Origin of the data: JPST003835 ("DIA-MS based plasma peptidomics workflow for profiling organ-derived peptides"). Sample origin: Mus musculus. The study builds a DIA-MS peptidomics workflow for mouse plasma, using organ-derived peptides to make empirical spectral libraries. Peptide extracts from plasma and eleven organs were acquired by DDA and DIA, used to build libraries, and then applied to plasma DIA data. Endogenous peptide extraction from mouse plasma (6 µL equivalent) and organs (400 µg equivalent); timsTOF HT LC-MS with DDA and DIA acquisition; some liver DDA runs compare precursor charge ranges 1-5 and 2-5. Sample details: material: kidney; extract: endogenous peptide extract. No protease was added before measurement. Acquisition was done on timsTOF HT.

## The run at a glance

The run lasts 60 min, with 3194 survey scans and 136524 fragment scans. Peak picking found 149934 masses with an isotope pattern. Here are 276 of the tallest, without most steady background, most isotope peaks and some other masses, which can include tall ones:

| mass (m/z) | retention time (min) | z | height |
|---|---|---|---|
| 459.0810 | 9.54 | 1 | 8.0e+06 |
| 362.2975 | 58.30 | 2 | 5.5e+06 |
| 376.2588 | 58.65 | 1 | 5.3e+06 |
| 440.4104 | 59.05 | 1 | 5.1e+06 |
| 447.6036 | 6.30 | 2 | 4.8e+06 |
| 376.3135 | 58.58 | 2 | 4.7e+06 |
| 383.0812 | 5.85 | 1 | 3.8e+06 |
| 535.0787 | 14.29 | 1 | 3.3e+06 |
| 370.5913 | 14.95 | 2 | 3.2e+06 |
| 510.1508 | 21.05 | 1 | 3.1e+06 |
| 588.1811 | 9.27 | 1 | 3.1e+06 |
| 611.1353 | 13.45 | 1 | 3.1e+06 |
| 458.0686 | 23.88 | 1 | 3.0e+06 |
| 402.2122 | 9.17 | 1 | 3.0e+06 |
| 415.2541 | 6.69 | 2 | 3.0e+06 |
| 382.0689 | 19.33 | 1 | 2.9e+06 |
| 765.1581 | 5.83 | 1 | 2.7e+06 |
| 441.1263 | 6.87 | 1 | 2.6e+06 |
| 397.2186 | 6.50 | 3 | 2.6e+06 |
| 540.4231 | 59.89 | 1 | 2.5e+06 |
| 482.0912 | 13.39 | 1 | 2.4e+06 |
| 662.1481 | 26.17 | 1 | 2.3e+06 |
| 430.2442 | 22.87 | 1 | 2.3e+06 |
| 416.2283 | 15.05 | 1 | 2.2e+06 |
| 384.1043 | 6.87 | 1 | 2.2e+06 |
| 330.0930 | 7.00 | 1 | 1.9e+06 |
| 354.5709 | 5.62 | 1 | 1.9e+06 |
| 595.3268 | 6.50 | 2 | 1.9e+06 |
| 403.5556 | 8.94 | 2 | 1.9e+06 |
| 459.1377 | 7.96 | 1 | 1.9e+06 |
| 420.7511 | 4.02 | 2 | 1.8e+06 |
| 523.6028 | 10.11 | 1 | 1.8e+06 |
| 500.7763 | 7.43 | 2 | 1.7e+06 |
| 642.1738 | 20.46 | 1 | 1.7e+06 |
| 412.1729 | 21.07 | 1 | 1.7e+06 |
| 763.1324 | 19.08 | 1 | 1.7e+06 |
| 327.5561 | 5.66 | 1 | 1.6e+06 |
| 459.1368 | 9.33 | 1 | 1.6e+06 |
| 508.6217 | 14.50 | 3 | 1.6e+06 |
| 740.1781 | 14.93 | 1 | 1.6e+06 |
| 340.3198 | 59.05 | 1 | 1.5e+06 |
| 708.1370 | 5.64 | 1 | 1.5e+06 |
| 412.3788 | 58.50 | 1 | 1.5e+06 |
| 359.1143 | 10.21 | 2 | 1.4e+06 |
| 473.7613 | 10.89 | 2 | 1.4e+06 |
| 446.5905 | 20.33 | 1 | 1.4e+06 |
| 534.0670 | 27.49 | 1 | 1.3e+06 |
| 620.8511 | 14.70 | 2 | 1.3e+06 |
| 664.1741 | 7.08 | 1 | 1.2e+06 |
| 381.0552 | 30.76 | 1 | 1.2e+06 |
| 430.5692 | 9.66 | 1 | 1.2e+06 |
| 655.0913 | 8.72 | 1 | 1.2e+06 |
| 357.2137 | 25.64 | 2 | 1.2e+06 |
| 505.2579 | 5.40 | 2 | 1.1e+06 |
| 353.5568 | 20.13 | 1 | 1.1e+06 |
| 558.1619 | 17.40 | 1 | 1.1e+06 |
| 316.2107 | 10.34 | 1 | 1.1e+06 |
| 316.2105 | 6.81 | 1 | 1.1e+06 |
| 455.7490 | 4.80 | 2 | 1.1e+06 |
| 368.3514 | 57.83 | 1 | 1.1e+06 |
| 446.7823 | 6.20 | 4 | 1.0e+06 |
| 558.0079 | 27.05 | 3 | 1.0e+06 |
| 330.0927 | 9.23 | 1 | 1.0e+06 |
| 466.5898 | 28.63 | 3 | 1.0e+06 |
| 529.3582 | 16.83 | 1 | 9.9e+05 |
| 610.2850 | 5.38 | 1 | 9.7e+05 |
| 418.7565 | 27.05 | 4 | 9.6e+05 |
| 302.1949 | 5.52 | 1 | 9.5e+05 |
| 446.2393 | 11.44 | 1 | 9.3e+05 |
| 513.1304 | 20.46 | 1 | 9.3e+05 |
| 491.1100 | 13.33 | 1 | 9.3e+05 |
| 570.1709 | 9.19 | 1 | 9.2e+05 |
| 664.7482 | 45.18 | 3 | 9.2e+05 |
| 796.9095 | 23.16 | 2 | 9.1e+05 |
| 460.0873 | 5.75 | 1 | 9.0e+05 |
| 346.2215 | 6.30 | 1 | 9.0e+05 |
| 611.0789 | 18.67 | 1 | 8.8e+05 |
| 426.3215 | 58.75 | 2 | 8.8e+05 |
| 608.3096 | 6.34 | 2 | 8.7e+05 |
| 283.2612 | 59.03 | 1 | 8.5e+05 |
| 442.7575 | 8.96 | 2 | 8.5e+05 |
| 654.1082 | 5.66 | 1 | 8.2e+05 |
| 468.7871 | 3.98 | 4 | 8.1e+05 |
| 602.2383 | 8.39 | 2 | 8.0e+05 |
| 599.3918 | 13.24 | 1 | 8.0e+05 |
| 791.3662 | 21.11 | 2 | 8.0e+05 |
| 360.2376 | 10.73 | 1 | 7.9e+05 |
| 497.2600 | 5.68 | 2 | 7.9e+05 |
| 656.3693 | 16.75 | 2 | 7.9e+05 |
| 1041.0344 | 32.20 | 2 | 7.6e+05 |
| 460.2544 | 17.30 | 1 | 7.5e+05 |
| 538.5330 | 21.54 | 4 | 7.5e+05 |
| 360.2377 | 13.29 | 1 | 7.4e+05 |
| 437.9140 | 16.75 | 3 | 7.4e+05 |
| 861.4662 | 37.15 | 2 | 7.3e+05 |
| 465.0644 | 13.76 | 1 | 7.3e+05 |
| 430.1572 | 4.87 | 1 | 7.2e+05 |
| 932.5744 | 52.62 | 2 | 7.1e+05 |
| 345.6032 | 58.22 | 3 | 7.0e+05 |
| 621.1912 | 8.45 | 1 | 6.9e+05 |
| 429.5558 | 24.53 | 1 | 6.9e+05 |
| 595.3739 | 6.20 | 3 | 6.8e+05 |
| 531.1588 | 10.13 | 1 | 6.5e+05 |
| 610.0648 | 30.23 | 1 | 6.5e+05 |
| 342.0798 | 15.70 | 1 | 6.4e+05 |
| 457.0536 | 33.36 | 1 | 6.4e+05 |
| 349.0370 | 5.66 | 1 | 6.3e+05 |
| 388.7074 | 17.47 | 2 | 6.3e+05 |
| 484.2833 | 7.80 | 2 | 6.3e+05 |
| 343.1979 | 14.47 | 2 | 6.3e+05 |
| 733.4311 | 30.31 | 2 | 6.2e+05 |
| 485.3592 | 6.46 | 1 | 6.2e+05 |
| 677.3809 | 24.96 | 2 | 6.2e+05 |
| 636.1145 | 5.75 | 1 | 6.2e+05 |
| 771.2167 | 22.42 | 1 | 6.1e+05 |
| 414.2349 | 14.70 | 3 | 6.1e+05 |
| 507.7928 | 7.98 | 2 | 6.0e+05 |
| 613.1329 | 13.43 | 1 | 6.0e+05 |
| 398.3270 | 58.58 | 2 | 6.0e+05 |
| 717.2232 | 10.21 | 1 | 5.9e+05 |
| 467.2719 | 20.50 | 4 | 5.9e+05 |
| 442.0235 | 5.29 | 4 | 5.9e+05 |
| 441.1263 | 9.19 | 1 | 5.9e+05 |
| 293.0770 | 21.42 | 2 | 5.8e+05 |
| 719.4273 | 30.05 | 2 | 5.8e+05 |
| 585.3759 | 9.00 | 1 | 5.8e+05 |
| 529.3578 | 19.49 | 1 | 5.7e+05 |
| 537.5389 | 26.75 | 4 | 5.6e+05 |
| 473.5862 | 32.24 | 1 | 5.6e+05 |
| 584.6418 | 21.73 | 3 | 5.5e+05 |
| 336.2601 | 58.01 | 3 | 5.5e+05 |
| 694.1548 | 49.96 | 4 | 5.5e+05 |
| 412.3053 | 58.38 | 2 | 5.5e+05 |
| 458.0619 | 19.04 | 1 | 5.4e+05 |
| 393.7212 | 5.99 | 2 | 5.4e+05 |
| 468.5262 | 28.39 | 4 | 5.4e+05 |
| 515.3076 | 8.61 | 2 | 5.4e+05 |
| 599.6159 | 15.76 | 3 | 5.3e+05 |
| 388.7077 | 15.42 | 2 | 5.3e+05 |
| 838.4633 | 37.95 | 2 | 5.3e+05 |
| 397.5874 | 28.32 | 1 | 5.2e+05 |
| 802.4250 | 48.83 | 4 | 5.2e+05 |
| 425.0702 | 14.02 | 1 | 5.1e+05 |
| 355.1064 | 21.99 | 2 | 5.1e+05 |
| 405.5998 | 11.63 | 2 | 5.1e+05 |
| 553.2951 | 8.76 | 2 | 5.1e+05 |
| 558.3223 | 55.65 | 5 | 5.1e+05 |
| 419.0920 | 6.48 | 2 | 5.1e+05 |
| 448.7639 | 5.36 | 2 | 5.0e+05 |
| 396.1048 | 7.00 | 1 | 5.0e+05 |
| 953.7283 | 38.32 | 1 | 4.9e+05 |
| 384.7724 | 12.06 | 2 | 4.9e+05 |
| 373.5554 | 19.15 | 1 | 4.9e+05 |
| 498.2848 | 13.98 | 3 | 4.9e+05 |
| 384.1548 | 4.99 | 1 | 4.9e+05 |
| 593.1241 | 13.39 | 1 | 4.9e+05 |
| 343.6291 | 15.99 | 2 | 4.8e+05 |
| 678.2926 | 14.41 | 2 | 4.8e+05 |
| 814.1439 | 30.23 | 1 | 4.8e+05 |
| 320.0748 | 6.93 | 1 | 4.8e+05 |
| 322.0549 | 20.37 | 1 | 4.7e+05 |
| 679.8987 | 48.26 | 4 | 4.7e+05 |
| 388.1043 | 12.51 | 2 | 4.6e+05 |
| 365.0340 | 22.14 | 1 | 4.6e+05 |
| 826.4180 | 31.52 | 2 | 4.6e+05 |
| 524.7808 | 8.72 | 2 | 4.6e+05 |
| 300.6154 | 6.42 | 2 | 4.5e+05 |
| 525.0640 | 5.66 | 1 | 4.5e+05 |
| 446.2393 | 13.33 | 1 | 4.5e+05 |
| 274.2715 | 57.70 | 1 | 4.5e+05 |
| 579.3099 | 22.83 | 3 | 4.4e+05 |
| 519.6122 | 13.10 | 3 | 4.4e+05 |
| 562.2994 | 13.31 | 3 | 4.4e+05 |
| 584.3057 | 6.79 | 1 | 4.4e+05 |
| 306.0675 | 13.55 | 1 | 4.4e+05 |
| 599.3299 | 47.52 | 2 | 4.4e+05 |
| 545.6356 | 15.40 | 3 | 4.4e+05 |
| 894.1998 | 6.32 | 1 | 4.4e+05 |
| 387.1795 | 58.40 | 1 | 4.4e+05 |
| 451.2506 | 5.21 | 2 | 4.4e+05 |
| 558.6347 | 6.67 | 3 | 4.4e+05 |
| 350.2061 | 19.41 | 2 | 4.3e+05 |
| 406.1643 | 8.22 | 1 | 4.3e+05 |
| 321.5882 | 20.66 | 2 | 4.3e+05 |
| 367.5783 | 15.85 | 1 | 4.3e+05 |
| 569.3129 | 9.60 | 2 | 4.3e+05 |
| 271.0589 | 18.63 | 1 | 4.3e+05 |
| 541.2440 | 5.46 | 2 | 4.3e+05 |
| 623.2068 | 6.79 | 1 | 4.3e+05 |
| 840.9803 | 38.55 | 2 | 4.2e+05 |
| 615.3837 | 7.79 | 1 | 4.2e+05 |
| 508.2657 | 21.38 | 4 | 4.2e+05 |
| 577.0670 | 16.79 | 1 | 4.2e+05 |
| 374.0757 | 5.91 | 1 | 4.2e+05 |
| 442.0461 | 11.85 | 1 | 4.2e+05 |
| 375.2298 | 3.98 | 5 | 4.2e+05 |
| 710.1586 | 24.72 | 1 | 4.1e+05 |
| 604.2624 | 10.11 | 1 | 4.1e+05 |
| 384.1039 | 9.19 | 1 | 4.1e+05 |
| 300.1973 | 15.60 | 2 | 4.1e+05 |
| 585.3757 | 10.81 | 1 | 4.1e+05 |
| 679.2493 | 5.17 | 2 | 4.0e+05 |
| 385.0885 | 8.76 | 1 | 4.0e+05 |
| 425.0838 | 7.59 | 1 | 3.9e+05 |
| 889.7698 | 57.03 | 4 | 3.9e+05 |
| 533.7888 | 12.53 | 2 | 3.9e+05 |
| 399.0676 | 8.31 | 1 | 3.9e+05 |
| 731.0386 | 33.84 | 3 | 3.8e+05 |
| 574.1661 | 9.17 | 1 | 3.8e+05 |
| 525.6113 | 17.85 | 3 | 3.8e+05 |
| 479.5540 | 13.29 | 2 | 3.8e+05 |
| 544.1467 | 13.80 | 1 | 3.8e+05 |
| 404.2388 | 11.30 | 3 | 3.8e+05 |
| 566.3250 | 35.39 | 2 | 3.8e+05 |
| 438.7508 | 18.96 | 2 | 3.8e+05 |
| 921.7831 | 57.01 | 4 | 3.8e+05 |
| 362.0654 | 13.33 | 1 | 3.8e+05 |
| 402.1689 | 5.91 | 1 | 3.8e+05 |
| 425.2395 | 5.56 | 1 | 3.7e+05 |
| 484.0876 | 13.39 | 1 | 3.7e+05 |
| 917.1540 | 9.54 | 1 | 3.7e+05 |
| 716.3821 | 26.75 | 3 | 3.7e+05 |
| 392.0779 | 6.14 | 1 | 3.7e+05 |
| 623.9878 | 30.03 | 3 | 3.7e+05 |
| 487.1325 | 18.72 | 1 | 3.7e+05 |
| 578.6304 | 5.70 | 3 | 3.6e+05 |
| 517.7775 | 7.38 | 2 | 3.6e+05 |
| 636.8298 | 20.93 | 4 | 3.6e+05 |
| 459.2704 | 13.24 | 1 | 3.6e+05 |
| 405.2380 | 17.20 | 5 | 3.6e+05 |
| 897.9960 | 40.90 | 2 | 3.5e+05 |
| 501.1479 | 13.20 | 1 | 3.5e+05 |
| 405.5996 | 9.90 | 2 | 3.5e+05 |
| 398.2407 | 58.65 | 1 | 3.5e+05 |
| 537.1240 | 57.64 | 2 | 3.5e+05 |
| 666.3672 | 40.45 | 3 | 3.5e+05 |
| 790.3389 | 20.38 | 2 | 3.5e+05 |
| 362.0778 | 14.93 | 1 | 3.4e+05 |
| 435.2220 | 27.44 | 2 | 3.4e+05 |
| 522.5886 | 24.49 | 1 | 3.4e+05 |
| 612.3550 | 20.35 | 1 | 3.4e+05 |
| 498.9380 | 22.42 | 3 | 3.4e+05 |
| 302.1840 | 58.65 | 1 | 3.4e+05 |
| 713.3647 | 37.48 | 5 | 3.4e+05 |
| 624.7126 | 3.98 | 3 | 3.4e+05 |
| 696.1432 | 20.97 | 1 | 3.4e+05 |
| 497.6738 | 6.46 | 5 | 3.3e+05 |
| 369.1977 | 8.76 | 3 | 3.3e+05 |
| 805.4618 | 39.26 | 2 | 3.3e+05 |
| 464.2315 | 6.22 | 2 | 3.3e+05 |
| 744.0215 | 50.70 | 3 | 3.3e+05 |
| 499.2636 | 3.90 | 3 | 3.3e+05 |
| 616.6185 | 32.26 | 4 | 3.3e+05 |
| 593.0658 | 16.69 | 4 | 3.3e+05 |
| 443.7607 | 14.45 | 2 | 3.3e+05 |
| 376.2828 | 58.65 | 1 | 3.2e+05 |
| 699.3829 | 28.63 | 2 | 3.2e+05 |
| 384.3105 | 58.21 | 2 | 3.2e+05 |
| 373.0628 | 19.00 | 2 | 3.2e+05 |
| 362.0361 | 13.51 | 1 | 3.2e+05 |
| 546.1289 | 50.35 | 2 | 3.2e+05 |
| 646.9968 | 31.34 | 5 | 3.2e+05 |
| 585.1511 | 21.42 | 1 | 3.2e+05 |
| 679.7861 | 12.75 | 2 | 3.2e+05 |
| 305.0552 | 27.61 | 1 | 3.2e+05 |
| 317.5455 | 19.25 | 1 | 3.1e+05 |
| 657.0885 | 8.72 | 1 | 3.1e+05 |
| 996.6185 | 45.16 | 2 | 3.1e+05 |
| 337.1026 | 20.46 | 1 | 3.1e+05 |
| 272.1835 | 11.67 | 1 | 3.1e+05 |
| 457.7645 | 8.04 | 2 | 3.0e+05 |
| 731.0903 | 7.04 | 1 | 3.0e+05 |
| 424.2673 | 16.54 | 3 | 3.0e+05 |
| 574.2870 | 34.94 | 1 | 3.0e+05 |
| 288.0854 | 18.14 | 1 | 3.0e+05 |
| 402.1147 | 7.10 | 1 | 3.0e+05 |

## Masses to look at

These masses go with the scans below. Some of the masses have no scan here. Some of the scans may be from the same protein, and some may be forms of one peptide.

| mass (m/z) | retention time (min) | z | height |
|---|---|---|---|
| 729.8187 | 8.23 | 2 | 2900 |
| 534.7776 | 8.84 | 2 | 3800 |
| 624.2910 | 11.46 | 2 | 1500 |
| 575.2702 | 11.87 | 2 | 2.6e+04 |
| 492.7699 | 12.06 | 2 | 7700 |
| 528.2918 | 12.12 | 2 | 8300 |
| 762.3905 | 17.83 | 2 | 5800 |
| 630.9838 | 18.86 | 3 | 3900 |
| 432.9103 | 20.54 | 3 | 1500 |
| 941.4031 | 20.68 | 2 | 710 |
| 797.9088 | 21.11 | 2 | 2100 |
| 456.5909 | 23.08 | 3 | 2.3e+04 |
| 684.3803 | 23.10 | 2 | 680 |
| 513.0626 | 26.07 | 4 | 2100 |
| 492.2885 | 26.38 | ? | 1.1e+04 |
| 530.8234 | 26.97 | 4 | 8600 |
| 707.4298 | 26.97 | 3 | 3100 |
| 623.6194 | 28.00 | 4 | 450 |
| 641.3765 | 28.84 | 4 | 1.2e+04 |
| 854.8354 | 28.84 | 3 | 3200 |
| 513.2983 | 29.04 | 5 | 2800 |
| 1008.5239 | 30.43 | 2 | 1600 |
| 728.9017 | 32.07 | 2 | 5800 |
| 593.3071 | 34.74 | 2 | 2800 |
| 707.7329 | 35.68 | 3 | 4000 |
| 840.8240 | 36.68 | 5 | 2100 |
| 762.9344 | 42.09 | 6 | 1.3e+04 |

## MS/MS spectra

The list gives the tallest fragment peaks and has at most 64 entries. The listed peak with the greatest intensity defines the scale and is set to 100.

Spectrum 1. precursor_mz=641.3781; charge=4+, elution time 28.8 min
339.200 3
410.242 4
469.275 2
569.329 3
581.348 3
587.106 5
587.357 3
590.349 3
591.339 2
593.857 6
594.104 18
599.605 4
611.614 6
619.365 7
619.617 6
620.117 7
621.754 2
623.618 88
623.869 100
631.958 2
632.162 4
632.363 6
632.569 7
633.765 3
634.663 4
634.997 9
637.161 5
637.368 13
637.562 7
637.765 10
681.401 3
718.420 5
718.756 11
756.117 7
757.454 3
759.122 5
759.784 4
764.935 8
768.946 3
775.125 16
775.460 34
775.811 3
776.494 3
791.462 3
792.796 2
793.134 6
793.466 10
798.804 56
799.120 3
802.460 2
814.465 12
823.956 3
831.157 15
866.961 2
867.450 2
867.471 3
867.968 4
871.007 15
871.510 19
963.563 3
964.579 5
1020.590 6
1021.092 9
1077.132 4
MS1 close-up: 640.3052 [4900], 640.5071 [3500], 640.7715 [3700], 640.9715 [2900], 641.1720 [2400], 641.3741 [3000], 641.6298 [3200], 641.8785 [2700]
Match: APAGILNGKLVSAQIRDRLKNQVT [0.90]
Identified fragments: 410.24 (b5), 619.37 (b7-H2O), 623.62 (y23^4), 623.87 (y23^4 iso1), 637.37 (b7), 718.42 (y19^3), 718.76 (y19^3 iso1), 756.12 (y20^3), 764.94 (y13^2), 775.13 (y21^3), 775.46 (y21^3 iso1), 798.80 (y22^3), 814.47 (y14^2), 831.16 (y23^3), 871.01 (y15^2), 871.51 (y15^2 iso1), 963.56 (y17^2), 1020.59 (y18^2), 1021.09 (y18^2 iso1), 1077.13 (y19^2)

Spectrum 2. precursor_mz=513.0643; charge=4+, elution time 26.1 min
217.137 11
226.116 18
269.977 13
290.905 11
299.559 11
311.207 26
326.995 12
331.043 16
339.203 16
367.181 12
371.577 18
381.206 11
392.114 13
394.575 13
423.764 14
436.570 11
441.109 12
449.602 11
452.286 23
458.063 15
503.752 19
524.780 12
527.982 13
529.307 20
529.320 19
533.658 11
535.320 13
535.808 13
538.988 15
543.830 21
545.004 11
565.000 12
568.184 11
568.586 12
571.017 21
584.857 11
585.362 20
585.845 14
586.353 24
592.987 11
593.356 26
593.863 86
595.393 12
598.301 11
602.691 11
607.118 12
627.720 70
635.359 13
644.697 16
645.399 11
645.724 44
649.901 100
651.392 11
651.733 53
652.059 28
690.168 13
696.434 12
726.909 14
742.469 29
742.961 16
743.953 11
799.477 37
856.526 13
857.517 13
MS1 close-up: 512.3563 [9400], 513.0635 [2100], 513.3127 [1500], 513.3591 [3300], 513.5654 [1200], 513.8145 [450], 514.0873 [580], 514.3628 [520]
Match: PAGILNGKLVSAQIRDRLK [0.99]
Identified fragments: 226.12 (b3), 311.21 (a4), 339.20 (b4), 423.76 (b9-H2O^2), 452.29 (b5), 543.83 (y9^2), 571.02 (y15^3), 593.36 (y10^2), 627.72 (y17^3), 649.90 (y11^2), 651.39 (y18^3), 742.47 (y13^2), 799.48 (y14^2)

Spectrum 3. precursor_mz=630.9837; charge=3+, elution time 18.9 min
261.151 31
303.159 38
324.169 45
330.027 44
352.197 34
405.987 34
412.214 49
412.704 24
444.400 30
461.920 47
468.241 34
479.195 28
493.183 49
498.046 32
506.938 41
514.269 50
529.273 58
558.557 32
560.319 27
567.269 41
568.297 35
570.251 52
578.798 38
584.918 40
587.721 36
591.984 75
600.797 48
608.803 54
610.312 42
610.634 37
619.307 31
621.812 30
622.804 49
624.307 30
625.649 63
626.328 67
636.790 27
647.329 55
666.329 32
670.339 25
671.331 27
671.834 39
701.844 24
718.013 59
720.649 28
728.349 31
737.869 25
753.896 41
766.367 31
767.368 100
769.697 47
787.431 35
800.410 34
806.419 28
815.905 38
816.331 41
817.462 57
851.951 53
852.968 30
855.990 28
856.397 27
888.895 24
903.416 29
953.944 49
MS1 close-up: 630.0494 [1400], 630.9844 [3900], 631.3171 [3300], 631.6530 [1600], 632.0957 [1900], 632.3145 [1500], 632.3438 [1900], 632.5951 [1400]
Match: [Acetyl]-THFNKGPSYGLSAEVKN [0.90]
Identified fragments: 261.15 (y2), 324.17 (y6^2), 412.70 (b7^2), 622.80 (b11^2), 647.33 (y6), 666.33 (b12^2), 670.34 (b5), 701.84 (b13^2), 766.37 (b14^2), 800.41 (y8-NH3), 815.91 (b15^2)

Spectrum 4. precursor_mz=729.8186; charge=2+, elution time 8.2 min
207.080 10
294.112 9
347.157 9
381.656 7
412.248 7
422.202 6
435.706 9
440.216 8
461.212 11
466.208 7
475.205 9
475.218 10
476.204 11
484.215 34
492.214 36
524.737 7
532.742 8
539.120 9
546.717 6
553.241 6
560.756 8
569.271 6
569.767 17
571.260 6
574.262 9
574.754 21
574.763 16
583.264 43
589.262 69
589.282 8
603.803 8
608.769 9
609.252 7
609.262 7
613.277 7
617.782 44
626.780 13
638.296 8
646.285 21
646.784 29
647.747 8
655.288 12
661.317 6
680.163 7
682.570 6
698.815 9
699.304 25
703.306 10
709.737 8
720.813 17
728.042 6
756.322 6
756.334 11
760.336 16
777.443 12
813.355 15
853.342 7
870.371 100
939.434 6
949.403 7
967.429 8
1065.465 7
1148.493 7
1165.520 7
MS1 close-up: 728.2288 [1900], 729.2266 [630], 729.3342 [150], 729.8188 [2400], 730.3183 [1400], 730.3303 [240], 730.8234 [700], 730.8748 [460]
Match: TSASHSQGGGPPTSGM [0.99]
Identified fragments: 207.08 (y2), 294.11 (y3), 347.16 (b4), 440.22 (int PPTSG), 466.21 (b5-H2O), 475.21 (b11-H2O^2), 484.22 (b5), 492.21 (y5), 532.74 (b12^2), 553.24 (b6-H2O), 571.26 (y6-H2O), 574.26 (b13-H2O^2), 574.75 (b13-NH3^2), 583.26 (b13^2), 589.26 (y6), 617.78 (b14-H2O^2), 626.78 (b14^2), 646.29 (y7), 646.78 (b15-NH3^2), 655.29 (b15^2), 699.30 (b7), 703.31 (y8), 720.81 (prec-H2O^2), 756.32 (b8), 760.34 (y9), 813.36 (b9), 853.34 (b10-NH3), 870.37 (b10), 949.40 (b11-H2O), 967.43 (b11), 1148.49 (b13-NH3), 1165.52 (b13)

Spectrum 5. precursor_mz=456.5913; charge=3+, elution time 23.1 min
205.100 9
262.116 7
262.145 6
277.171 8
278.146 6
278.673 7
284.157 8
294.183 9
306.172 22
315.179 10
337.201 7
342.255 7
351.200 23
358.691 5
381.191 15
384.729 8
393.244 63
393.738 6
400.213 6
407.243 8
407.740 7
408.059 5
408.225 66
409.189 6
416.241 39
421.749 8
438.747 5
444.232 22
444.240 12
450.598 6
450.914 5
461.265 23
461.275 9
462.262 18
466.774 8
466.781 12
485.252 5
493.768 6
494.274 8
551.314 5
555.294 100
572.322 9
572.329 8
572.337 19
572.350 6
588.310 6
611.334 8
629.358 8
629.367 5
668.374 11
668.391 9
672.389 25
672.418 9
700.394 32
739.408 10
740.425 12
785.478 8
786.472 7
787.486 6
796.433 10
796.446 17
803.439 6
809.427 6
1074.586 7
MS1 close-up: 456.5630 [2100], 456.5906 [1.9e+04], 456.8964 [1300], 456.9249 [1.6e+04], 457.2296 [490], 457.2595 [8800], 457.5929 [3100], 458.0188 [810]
Match: RTWKGAIFGGFK [0.99]
Identified fragments: 262.12 (int FGG), 278.15 (y5^2), 294.18 (y2), 306.17 (b5-H2O^2), 315.18 (b5^2), 351.20 (y3), 407.24 (b7^2), 408.23 (y4), 409.19 (int FGGF), 416.24 (a3), 444.23 (b3), 450.91 (prec-NH3^3), 555.29 (y5), 572.33 (b4), 611.33 (b11^2), 629.36 (b5), 668.37 (y6), 672.39 (a6), 700.39 (b6), 739.41 (y7), 796.43 (y8), 796.45 (b7-NH3), 1074.59 (b10)

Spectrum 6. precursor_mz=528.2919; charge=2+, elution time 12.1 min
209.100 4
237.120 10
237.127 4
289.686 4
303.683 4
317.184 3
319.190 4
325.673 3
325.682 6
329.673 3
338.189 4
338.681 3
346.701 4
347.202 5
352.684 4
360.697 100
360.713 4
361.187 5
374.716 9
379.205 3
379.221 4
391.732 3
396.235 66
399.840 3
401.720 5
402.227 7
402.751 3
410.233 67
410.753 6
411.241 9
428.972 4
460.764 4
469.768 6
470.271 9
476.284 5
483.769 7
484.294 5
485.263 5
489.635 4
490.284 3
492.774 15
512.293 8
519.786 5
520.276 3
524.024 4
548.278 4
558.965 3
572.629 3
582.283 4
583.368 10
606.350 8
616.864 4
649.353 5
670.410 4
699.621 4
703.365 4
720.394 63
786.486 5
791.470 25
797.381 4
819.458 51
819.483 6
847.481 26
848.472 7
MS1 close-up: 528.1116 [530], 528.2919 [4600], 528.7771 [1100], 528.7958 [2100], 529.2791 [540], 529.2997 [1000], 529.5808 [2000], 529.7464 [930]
Match: AHLRQNVFA [0.99]
Identified fragments: 209.10 (b2), 237.12 (y2), 303.68 (b5^2), 360.70 (b6^2), 361.19 (int NVF), 401.72 (b7-NH3^2), 410.23 (b7^2), 483.77 (b8^2), 492.77 (y8^2), 512.29 (int LRQN), 519.79 (prec-NH3^2), 606.35 (b5), 703.37 (b6-NH3), 720.39 (b6), 791.47 (a7), 819.46 (b7), 847.48 (y7)

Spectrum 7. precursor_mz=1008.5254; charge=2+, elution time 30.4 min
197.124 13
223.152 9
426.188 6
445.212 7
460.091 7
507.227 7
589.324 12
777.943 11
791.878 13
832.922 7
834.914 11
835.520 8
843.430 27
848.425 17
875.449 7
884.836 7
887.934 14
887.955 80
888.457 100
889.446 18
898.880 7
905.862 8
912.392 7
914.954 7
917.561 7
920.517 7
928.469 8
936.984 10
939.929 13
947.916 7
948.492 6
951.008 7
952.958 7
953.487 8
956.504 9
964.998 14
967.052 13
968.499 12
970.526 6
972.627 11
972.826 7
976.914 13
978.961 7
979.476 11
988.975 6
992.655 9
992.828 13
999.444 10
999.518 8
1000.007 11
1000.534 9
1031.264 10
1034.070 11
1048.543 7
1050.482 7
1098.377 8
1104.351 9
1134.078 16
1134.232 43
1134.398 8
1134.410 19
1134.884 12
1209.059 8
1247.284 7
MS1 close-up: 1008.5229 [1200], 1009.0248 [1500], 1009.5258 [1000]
Match: LQPVDNSTISLQMGTNKVA [0.60]
Identified fragments: 589.32 (y6), 848.43 (y8), 887.96 (y17^2), 888.46 (y17^2 iso1), 968.50 (b9), 999.52 (prec-H2O^2), 1000.01 (prec-NH3^2), 1048.54 (y10)

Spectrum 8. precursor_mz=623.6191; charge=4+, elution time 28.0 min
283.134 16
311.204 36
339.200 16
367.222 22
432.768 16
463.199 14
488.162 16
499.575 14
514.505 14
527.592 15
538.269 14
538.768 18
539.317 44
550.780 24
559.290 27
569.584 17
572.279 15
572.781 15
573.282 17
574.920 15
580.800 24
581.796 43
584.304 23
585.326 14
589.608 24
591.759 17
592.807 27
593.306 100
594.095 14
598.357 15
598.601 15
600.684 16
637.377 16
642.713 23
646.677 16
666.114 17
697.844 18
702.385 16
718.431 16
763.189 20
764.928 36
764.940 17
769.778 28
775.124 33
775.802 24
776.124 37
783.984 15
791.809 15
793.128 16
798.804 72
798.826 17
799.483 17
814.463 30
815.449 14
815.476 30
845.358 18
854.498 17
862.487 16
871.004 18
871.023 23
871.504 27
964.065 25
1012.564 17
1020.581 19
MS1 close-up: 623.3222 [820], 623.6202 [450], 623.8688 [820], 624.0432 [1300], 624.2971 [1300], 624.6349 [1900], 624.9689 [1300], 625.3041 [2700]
Compared with scan 1, this peptide measures about 71.04 Da lighter. Shared peaks include that scan's y13^2, y14^2, y15^2, y18^2, y19^3, y21^3 and y22^3. Moved by the same mass: that scan's b5 to 339.20 (b4 here).
Match: PAGILNGKLVSAQIRDRLKNQVT [0.90]
Identified fragments: 311.20 (a4), 339.20 (b4), 367.22 (b8-H2O^2), 432.77 (b9^2), 642.71 (y17^3), 718.43 (y19^3), 764.93 (y13^2), 775.12 (y21^3), 798.80 (y22^3), 814.46 (y14^2), 862.49 (y15-NH3^2), 871.00 (y15^2), 871.50 (y15^2 iso1), 1020.58 (y18^2)

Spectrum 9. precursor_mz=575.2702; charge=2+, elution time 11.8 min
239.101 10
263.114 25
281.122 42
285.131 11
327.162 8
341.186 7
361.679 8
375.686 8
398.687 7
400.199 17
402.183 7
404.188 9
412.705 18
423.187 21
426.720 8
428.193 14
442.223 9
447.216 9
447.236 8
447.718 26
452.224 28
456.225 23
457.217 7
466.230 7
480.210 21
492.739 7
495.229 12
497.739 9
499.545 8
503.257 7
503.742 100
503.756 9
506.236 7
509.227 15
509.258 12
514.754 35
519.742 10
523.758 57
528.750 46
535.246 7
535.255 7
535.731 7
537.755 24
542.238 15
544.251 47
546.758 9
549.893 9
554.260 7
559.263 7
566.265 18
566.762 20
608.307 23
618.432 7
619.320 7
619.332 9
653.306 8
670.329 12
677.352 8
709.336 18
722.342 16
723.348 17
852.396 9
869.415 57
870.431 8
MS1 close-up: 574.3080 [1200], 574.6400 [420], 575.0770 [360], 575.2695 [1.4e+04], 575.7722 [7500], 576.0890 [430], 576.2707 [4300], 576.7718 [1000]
Match: [Acetyl]-THFNKGPSYG [0.99]
Identified fragments: 239.10 (y2), 263.11 (b2-H2O), 281.12 (b2), 327.16 (b5-NH3^2), 361.68 (y7^2), 400.20 (a3), 404.19 (b7-NH3^2), 412.71 (b7^2), 423.19 (y4), 428.19 (b3), 447.22 (b8-H2O^2), 447.24 (int FNKG), 456.23 (b8^2), 480.21 (y5), 495.23 (y9-NH3^2), 503.74 (y9^2), 528.75 (b9-H2O^2), 537.76 (b9^2), 542.24 (b4), 566.27 (prec-H2O^2), 566.76 (prec-NH3^2), 608.31 (y6), 653.31 (b5-NH3), 670.33 (b5), 709.34 (b6-H2O), 722.34 (y7), 852.40 (y8-NH3), 869.42 (y8)

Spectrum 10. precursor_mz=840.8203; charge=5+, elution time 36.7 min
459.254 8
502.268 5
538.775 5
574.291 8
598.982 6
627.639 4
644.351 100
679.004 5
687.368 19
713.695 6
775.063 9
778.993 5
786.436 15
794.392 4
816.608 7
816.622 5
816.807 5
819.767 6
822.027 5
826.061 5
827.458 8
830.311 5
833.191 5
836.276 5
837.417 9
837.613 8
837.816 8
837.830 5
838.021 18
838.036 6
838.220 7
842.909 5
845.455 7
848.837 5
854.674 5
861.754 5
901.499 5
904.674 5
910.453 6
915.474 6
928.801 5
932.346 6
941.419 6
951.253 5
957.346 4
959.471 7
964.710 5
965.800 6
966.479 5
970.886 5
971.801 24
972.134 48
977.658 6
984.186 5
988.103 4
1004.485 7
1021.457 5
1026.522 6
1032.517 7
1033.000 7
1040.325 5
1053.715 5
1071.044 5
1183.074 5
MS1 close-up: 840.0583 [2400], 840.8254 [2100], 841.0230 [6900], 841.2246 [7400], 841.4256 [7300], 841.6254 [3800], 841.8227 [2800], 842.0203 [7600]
Match: no confident match

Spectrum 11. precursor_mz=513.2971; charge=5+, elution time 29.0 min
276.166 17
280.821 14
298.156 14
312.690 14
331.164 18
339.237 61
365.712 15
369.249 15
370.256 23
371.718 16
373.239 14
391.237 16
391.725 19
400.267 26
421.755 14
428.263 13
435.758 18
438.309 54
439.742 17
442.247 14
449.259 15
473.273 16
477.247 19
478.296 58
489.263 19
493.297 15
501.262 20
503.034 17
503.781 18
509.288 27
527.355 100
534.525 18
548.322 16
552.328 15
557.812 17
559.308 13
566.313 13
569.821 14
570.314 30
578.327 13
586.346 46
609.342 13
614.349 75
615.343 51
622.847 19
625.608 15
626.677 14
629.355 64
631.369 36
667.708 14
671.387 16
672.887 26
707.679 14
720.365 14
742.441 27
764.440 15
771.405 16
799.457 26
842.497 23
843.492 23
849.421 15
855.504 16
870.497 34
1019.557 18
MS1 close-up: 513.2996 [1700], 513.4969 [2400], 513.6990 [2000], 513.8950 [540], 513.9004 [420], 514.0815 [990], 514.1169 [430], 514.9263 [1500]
Match: LGRTWKGAIFGGFKSKDSVPKLVA [0.90]
Identified fragments: 331.16 (int SKD), 339.24 (int PKL), 371.72 (b6^2), 391.24 (y11^3), 391.73 (b7-NH3^2), 400.27 (a4), 428.26 (b4), 435.76 (b8^2), 438.31 (int VPKL), 527.36 (y5), 586.35 (y11^2), 614.35 (b5), 622.85 (b12^2), 742.44 (b6), 799.46 (b7), 842.50 (a8), 870.50 (b8)

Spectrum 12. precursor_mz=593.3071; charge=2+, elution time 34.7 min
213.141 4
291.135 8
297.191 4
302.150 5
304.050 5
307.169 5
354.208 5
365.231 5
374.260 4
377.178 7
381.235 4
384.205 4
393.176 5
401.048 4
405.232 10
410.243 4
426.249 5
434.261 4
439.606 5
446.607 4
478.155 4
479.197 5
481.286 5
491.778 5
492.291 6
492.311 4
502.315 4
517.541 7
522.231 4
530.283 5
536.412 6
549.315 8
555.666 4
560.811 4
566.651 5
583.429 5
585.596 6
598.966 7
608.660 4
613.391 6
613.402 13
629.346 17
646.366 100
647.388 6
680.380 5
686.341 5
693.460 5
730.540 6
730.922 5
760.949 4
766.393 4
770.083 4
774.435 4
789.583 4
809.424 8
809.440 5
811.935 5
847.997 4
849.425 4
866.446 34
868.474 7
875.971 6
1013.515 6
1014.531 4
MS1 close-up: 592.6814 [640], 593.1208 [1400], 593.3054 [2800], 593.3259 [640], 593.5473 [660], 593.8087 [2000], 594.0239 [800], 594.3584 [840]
Match: ATFGYPFRLN [0.99]
Identified fragments: 302.15 (b3-H2O), 377.18 (b4), 522.23 (b5-H2O), 549.32 (y4), 629.35 (y5-NH3), 646.37 (y5), 809.42 (y6), 849.43 (y7-NH3), 866.45 (y7), 1013.52 (y8)

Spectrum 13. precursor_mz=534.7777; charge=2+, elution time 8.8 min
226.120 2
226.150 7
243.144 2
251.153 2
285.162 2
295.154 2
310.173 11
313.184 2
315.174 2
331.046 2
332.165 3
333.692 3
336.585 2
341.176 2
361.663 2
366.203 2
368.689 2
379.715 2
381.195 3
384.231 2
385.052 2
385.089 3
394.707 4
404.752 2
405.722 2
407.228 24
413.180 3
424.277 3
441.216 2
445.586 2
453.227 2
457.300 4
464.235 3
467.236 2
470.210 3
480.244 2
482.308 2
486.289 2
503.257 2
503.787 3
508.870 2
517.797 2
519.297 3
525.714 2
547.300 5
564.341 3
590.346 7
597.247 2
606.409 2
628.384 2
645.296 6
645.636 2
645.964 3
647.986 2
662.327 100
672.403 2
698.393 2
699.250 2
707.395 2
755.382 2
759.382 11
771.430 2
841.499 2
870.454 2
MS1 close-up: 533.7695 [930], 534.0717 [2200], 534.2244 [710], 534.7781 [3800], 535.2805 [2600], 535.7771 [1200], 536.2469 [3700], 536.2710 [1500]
Match: RQVYDPKY [0.85]
Identified fragments: 285.16 (b2), 310.17 (y2), 384.23 (b3), 407.23 (y3), 547.30 (b4), 645.30 (b5-NH3), 662.33 (b5), 759.38 (b6), 870.45 (b7-NH3)

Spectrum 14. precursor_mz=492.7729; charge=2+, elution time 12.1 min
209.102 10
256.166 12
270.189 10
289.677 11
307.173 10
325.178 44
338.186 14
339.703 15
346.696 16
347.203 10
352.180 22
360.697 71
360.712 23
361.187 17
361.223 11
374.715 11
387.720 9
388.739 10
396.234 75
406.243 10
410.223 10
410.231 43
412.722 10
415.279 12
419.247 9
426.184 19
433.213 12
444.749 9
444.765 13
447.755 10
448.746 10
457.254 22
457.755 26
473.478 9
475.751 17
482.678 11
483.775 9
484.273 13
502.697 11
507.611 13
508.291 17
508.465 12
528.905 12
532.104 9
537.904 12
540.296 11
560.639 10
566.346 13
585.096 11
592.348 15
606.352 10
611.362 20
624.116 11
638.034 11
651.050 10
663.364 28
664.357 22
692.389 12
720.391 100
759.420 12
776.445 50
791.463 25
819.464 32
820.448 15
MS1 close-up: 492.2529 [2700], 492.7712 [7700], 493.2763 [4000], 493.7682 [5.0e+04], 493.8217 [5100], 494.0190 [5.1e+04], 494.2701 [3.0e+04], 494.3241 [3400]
Compared with scan 6, this peptide measures about 71.04 Da lighter. Shared peaks include that scan's b2, b5, b6, b6^2, b7 and b7^2. Moved by the same mass, divided by the ion's charge: scan 6's y7 to 776.45 (y6 here), y8^2 to 457.25 (y7^2 here).
Match: AHLRQNVF [0.95]
Identified fragments: 209.10 (b2), 352.18 (b6-NH3^2), 360.70 (b6^2), 361.19 (y3-H2O), 410.23 (b7^2), 448.75 (y7-NH3^2), 457.25 (y7^2), 483.78 (prec-H2O^2), 606.35 (b5), 663.36 (y5), 720.39 (b6), 759.42 (y6-NH3), 776.45 (y6), 791.46 (a7), 819.46 (b7)

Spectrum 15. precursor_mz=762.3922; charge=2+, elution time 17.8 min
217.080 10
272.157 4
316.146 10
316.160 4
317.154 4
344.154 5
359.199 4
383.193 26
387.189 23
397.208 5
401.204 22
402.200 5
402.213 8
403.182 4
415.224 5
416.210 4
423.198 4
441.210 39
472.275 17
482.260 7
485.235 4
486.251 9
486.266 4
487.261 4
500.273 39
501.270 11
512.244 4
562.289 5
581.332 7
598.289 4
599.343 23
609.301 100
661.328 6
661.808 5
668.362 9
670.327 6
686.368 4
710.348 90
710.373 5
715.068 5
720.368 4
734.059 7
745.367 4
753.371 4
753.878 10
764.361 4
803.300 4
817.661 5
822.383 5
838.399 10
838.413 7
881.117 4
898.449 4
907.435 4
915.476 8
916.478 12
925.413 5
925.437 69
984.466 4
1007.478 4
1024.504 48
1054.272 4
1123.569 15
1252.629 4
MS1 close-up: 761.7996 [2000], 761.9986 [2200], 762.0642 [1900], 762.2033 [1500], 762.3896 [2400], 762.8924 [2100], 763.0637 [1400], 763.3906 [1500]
Match: AISEVVSQTPAPSTH [0.99]
Identified fragments: 217.08 (int SE), 272.16 (b3), 344.15 (y3), 383.19 (b4-H2O), 401.20 (b4), 416.21 (int VSQT), 423.20 (y4-H2O), 441.21 (y4), 472.28 (a5), 482.26 (b5-H2O), 500.27 (b5), 512.24 (y5), 562.29 (y11^2), 581.33 (b6-H2O), 599.34 (b6), 609.30 (y6), 661.33 (y13-H2O^2), 661.81 (y13-NH3^2), 668.36 (b7-H2O), 670.33 (y13^2), 686.37 (b7), 710.35 (y7), 753.37 (prec-H2O^2), 753.88 (prec-NH3^2), 838.40 (y8), 898.45 (b9-NH3), 907.44 (y9-H2O), 915.48 (b9), 925.44 (y9), 1007.48 (y10-NH3), 1024.50 (y10), 1123.57 (y11), 1252.63 (y12)

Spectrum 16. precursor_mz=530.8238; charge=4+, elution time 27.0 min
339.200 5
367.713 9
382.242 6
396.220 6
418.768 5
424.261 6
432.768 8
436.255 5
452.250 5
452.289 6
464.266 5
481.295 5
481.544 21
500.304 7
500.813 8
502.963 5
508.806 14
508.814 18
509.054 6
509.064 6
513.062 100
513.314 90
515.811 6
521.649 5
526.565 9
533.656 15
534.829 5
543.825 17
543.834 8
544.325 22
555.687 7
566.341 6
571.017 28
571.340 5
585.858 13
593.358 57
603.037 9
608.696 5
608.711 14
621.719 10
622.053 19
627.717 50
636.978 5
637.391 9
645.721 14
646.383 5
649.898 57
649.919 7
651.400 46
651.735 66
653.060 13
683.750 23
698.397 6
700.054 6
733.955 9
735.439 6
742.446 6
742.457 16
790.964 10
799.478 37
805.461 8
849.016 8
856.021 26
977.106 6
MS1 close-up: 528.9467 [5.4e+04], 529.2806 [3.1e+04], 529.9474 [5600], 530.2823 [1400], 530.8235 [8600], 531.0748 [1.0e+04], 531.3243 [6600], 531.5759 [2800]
Relative to scan 2, the neutral mass is about 71.04 Da heavier. Shared peaks include scan 2's y9^2, y10^2, y11^2, y13^2, y14^2, y15^3, y17^3 and y18^3.
Match: APAGILNGKLVSAQIRDRLK [0.99]
Identified fragments: 339.20 (int PAGI), 452.29 (int PAGIL), 500.30 (y8^2), 508.81 (b11-H2O^2), 513.06 (y19^4), 513.31 (y4-H2O), 526.57 (prec-NH3^4), 543.83 (y9^2), 544.33 (y9^2 iso1), 571.02 (y15^3), 593.36 (y10^2), 608.71 (y16^3), 627.72 (y17^3), 649.90 (y11^2), 651.40 (y18^3), 651.74 (y18^3 iso1), 683.75 (y19^3), 742.46 (y13^2), 790.96 (y14-NH3^2), 799.48 (y14^2), 805.46 (b9-NH3), 856.02 (y15^2)

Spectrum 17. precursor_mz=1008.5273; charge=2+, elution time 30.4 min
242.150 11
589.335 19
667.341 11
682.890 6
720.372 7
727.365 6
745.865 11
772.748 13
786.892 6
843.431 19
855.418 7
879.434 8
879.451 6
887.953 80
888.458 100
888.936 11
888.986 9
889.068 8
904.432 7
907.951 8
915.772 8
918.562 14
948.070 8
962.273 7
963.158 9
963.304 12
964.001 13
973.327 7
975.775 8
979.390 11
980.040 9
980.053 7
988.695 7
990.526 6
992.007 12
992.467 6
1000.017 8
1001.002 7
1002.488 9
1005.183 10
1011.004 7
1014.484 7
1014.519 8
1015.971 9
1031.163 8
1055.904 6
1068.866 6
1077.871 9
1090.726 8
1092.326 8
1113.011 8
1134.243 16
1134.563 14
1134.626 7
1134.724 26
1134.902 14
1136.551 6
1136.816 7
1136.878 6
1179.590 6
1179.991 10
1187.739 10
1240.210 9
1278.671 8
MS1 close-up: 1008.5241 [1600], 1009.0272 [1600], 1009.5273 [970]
Match: LQPVDNSTISLQMGTNKVA [0.90]
Identified fragments: 242.15 (b2), 589.34 (y6), 667.34 (b6), 720.37 (y7), 855.42 (b8), 879.43 (y17-NH3^2), 887.95 (y17^2), 888.46 (y17^2 iso1), 964.00 (b18^2), 1000.02 (prec-NH3^2), 1278.67 (b12-H2O)

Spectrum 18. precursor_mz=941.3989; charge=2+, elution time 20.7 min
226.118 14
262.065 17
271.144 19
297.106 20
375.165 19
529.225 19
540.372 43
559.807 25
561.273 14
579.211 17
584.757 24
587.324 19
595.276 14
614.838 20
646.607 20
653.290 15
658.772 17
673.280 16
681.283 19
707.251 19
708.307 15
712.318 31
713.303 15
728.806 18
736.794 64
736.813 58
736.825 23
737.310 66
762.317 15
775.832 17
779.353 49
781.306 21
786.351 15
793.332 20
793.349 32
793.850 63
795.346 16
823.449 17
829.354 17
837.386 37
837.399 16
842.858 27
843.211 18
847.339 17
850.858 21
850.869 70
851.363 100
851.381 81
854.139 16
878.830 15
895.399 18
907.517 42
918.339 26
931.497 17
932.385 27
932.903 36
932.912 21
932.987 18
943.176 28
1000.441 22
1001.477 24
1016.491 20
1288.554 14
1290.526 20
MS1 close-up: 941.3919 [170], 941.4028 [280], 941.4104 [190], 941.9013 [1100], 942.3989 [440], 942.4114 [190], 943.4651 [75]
Match: YPREYQYGDDQGIDY [0.99]
Identified fragments: 297.11 (y2), 595.28 (y5), 708.31 (b11^2), 736.81 (b12^2), 737.31 (b12^2 iso1), 793.35 (b13^2), 837.39 (b6), 850.86 (b14^2), 851.36 (y14-NH3^2), 932.39 (prec-H2O^2), 932.90 (prec-NH3^2), 1000.44 (b7)

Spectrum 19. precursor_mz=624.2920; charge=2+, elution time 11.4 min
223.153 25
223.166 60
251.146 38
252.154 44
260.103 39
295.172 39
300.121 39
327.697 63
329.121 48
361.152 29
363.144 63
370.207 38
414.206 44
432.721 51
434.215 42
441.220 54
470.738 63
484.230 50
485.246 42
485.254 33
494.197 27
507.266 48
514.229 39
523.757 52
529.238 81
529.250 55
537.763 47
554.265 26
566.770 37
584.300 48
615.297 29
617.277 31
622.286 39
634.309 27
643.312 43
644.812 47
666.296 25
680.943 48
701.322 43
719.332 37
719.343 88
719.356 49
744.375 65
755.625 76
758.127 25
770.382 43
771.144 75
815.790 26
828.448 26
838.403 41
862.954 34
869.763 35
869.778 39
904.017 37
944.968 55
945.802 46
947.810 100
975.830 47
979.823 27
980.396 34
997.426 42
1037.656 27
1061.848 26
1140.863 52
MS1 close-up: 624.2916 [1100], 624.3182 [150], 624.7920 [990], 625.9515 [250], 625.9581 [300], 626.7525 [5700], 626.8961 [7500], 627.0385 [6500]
Match: HLYDPKMQTD [0.98]
Identified fragments: 223.15 (a2), 251.15 (b2), 414.21 (b3), 434.22 (b7-H2O^2), 494.20 (y4), 529.24 (b4), 622.29 (y5), 701.32 (y6-H2O), 719.34 (y6), 980.40 (y8-NH3), 997.43 (y8)

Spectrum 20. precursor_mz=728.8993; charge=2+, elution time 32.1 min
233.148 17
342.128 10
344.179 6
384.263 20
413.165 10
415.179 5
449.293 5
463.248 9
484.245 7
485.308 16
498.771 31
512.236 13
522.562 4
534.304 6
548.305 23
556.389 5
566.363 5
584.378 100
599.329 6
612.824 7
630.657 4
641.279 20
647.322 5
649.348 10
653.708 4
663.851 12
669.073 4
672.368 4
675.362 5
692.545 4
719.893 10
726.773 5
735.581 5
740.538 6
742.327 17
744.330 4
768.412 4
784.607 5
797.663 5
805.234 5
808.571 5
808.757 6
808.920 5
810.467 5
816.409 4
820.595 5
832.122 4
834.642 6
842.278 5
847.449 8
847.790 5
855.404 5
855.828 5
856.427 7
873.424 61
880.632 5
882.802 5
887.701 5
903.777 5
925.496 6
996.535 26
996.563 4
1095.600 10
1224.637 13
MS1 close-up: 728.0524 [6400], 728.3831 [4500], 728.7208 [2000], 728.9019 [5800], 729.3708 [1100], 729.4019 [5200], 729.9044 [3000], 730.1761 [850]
Match: SLKGVVPEDAVETL [0.99]
Identified fragments: 233.15 (y2), 342.13 (int PED), 344.18 (y3-H2O), 413.17 (int PEDA), 415.18 (int EDAV), 463.25 (b9^2), 485.31 (b5), 498.77 (b10^2), 512.24 (int PEDAV), 548.31 (b11^2), 566.36 (b6-H2O), 584.38 (b6), 612.82 (b12^2), 641.28 (int PEDAVE), 647.32 (y6), 719.89 (prec-H2O^2), 810.47 (b8), 855.40 (y8-H2O), 873.42 (y8), 925.50 (b9), 996.54 (b10), 1095.60 (b11), 1224.64 (b12)

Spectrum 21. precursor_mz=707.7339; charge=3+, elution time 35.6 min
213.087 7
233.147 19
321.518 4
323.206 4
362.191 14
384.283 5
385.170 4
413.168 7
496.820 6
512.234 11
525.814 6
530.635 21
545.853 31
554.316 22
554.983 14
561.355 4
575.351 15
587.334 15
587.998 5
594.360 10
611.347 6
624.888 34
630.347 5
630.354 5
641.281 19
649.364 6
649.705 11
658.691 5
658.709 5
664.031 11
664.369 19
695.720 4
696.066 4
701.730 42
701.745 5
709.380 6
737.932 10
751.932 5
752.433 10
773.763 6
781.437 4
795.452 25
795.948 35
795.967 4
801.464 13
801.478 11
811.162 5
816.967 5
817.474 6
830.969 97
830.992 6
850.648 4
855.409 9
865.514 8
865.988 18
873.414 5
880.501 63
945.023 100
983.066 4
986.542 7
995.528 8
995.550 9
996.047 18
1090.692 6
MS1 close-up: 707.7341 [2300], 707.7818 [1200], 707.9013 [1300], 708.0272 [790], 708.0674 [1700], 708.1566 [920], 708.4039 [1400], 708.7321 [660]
Relative to scan 20, this peptide measures about 664.40 Da heavier. Shared peaks include that scan's y2 and y8. Moved by the same mass, divided by the ion's charge: scan 20's b9^2 to 795.45 (b16^2 here), b10^2 to 830.97 (b17^2 here), b11^2 to 880.50 (b18^2 here), b12^2 to 945.02 (b19^2 here).
Match: SAPPKLASLKGVVPEDAVETL [0.99]
Identified fragments: 233.15 (y2), 323.21 (int PPK), 362.19 (y3), 413.17 (int PEDA), 512.23 (int PEDAV), 525.81 (b11^2), 575.35 (b12^2), 594.36 (b6), 624.89 (b13^2), 641.28 (int PEDAVE), 701.73 (prec-H2O^3), 737.93 (b15^2), 752.43 (b8), 795.45 (b16^2), 795.95 (b16^2 iso1), 830.97 (b17^2), 855.41 (y8-H2O), 865.51 (b9), 873.41 (y8), 880.50 (b18^2), 945.02 (b19^2), 986.54 (b20-H2O^2), 995.55 (b20^2), 996.05 (b20^2 iso1)

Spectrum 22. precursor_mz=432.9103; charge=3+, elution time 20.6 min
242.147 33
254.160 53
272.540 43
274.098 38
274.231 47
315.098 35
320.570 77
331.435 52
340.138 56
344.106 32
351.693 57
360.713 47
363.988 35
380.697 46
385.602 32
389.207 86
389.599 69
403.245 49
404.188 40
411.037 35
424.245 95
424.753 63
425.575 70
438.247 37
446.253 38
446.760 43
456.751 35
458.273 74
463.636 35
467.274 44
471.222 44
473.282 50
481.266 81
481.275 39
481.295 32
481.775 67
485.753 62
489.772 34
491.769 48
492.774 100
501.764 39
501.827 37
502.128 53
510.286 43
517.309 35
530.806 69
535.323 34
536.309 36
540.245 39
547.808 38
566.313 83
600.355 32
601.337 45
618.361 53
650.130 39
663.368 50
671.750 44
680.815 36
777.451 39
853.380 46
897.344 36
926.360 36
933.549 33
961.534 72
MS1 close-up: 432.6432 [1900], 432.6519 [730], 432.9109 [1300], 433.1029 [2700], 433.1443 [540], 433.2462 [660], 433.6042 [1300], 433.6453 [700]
Compared with scan 6, the neutral mass is about 241.14 Da heavier. The peaks in common include that scan's y8^2. Moved by the same mass, divided by the ion's charge: that scan's b5^2 to 424.25 (b8^2 here), b6 to 961.53 (b9 here), b6^2 to 481.27 (b9^2 here), b7^2 to 530.81 (b10^2 here).
Match: ALGAHLRQNVFA [0.90]
Identified fragments: 242.15 (b3), 424.25 (b8^2), 481.27 (b9^2), 492.77 (y8^2), 530.81 (b10^2), 961.53 (b9)

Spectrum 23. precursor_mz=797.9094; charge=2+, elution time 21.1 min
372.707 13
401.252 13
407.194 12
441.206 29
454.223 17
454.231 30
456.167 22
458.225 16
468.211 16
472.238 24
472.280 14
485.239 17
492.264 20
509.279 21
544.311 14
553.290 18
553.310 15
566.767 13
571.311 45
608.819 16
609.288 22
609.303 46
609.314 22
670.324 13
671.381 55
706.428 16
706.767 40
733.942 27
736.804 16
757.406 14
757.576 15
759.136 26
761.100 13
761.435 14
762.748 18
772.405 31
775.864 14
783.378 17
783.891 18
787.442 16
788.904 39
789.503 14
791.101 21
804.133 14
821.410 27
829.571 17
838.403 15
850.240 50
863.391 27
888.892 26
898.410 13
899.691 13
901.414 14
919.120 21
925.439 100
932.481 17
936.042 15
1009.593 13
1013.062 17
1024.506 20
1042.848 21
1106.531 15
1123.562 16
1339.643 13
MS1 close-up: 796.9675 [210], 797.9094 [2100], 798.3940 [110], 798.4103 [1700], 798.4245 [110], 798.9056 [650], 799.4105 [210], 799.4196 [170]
Against scan 15, the neutral mass is about 71.03 Da heavier. Recurring here: scan 15's y4, y6, y8, y9, y10, y11 and y13^2. Shifted by that mass: that scan's b4 to 472.24 (b5 here), b5 to 571.31 (b6 here), b7 to 757.41 (b8 here).
Match: AAISEVVSQTPAPSTH [0.90]
Identified fragments: 441.21 (y4), 454.22 (y9-H2O^2), 454.23 (b5-H2O), 472.24 (b5), 553.29 (b6-H2O), 571.31 (b6), 609.30 (y6), 670.32 (y13^2), 757.41 (b8), 788.90 (prec-H2O^2), 838.40 (y8), 925.44 (y9), 1024.51 (y10), 1106.53 (y11-NH3), 1123.56 (y11), 1339.64 (y13)

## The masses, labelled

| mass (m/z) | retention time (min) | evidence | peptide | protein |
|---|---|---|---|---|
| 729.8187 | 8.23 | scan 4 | TSASHSQGGGPPTSGM | Sypl1 |
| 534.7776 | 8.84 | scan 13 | RQVYDPKY | Cnn3 (or a close relative) |
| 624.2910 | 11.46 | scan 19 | HLYDPKMQTD | Cnn3 |
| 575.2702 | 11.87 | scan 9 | [Acetyl]-THFNKGPSYG | Cnn3 |
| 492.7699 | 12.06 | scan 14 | AHLRQNVF | Mthfd1 |
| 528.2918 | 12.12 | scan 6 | AHLRQNVFA | Mthfd1 |
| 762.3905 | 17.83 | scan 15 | AISEVVSQTPAPSTH | Cast |
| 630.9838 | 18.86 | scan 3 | [Acetyl]-THFNKGPSYGLSAEVKN | Cnn3 |
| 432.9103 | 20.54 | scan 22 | ALGAHLRQNVFA | Mthfd1 |
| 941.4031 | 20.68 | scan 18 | YPREYQYGDDQGIDY | Cnn3 |
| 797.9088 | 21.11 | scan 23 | AAISEVVSQTPAPSTH | Cast |
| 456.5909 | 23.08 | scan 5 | RTWKGAIFGGFK | Adh1 |
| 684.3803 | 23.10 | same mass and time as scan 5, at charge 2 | RTWKGAIFGGFK | Adh1 |
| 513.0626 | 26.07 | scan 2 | PAGILNGKLVSAQIRDRLK | Mthfd1 |
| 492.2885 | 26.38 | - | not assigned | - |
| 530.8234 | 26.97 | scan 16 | APAGILNGKLVSAQIRDRLK | Mthfd1 |
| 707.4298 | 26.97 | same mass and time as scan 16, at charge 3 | APAGILNGKLVSAQIRDRLK | Mthfd1 |
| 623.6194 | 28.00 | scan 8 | PAGILNGKLVSAQIRDRLKNQVT | Mthfd1 |
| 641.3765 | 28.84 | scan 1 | APAGILNGKLVSAQIRDRLKNQVT | Mthfd1 |
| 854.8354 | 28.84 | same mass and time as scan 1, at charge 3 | APAGILNGKLVSAQIRDRLKNQVT | Mthfd1 |
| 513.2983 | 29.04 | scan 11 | LGRTWKGAIFGGFKSKDSVPKLVA | Adh1 |
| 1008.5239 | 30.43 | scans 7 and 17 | LQPVDNSTISLQMGTNKVA | Cnn3 |
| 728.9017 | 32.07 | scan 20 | SLKGVVPEDAVETL | Cast |
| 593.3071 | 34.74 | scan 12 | ATFGYPFRLN | Sypl1 |
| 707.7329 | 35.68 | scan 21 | SAPPKLASLKGVVPEDAVETL | Cast |
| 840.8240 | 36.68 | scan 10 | not assigned | - |
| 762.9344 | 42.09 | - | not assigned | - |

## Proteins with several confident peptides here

- Scans 1, 2, 6, 8, 14, 16 and 22: 7 peptides of C-1-tetrahydrofolate synthase, cytoplasmic (Mthfd1, Q922D8). These scans cover residues 2-25 and 396-407 of its 935 residues.
- Scans 3, 9, 13, 17, 18 and 19: 6 peptides of Calponin-3 (Cnn3, Q9DAW9). These scans cover residues 2-18, 187-196, 235-253, 265-272 and 316-330 of its 330 residues. 1 of the peptides could also come from a close relative. Scan 7 may belong here too.
- Scans 4 and 12: 2 peptides of Synaptophysin-like protein 1 (Sypl1, O09117). These scans cover residues 77-86 and 246-261 of its 261 residues.
- Scans 5 and 11: 2 peptides of Alcohol dehydrogenase 1 (Adh1, P00329). These scans cover residues 311-334 of its 375 residues.
- Scans 15, 20, 21 and 23: 4 peptides of Calpastatin (Cast, P51125). These scans cover residues 495-515 and 615-630 of its 788 residues.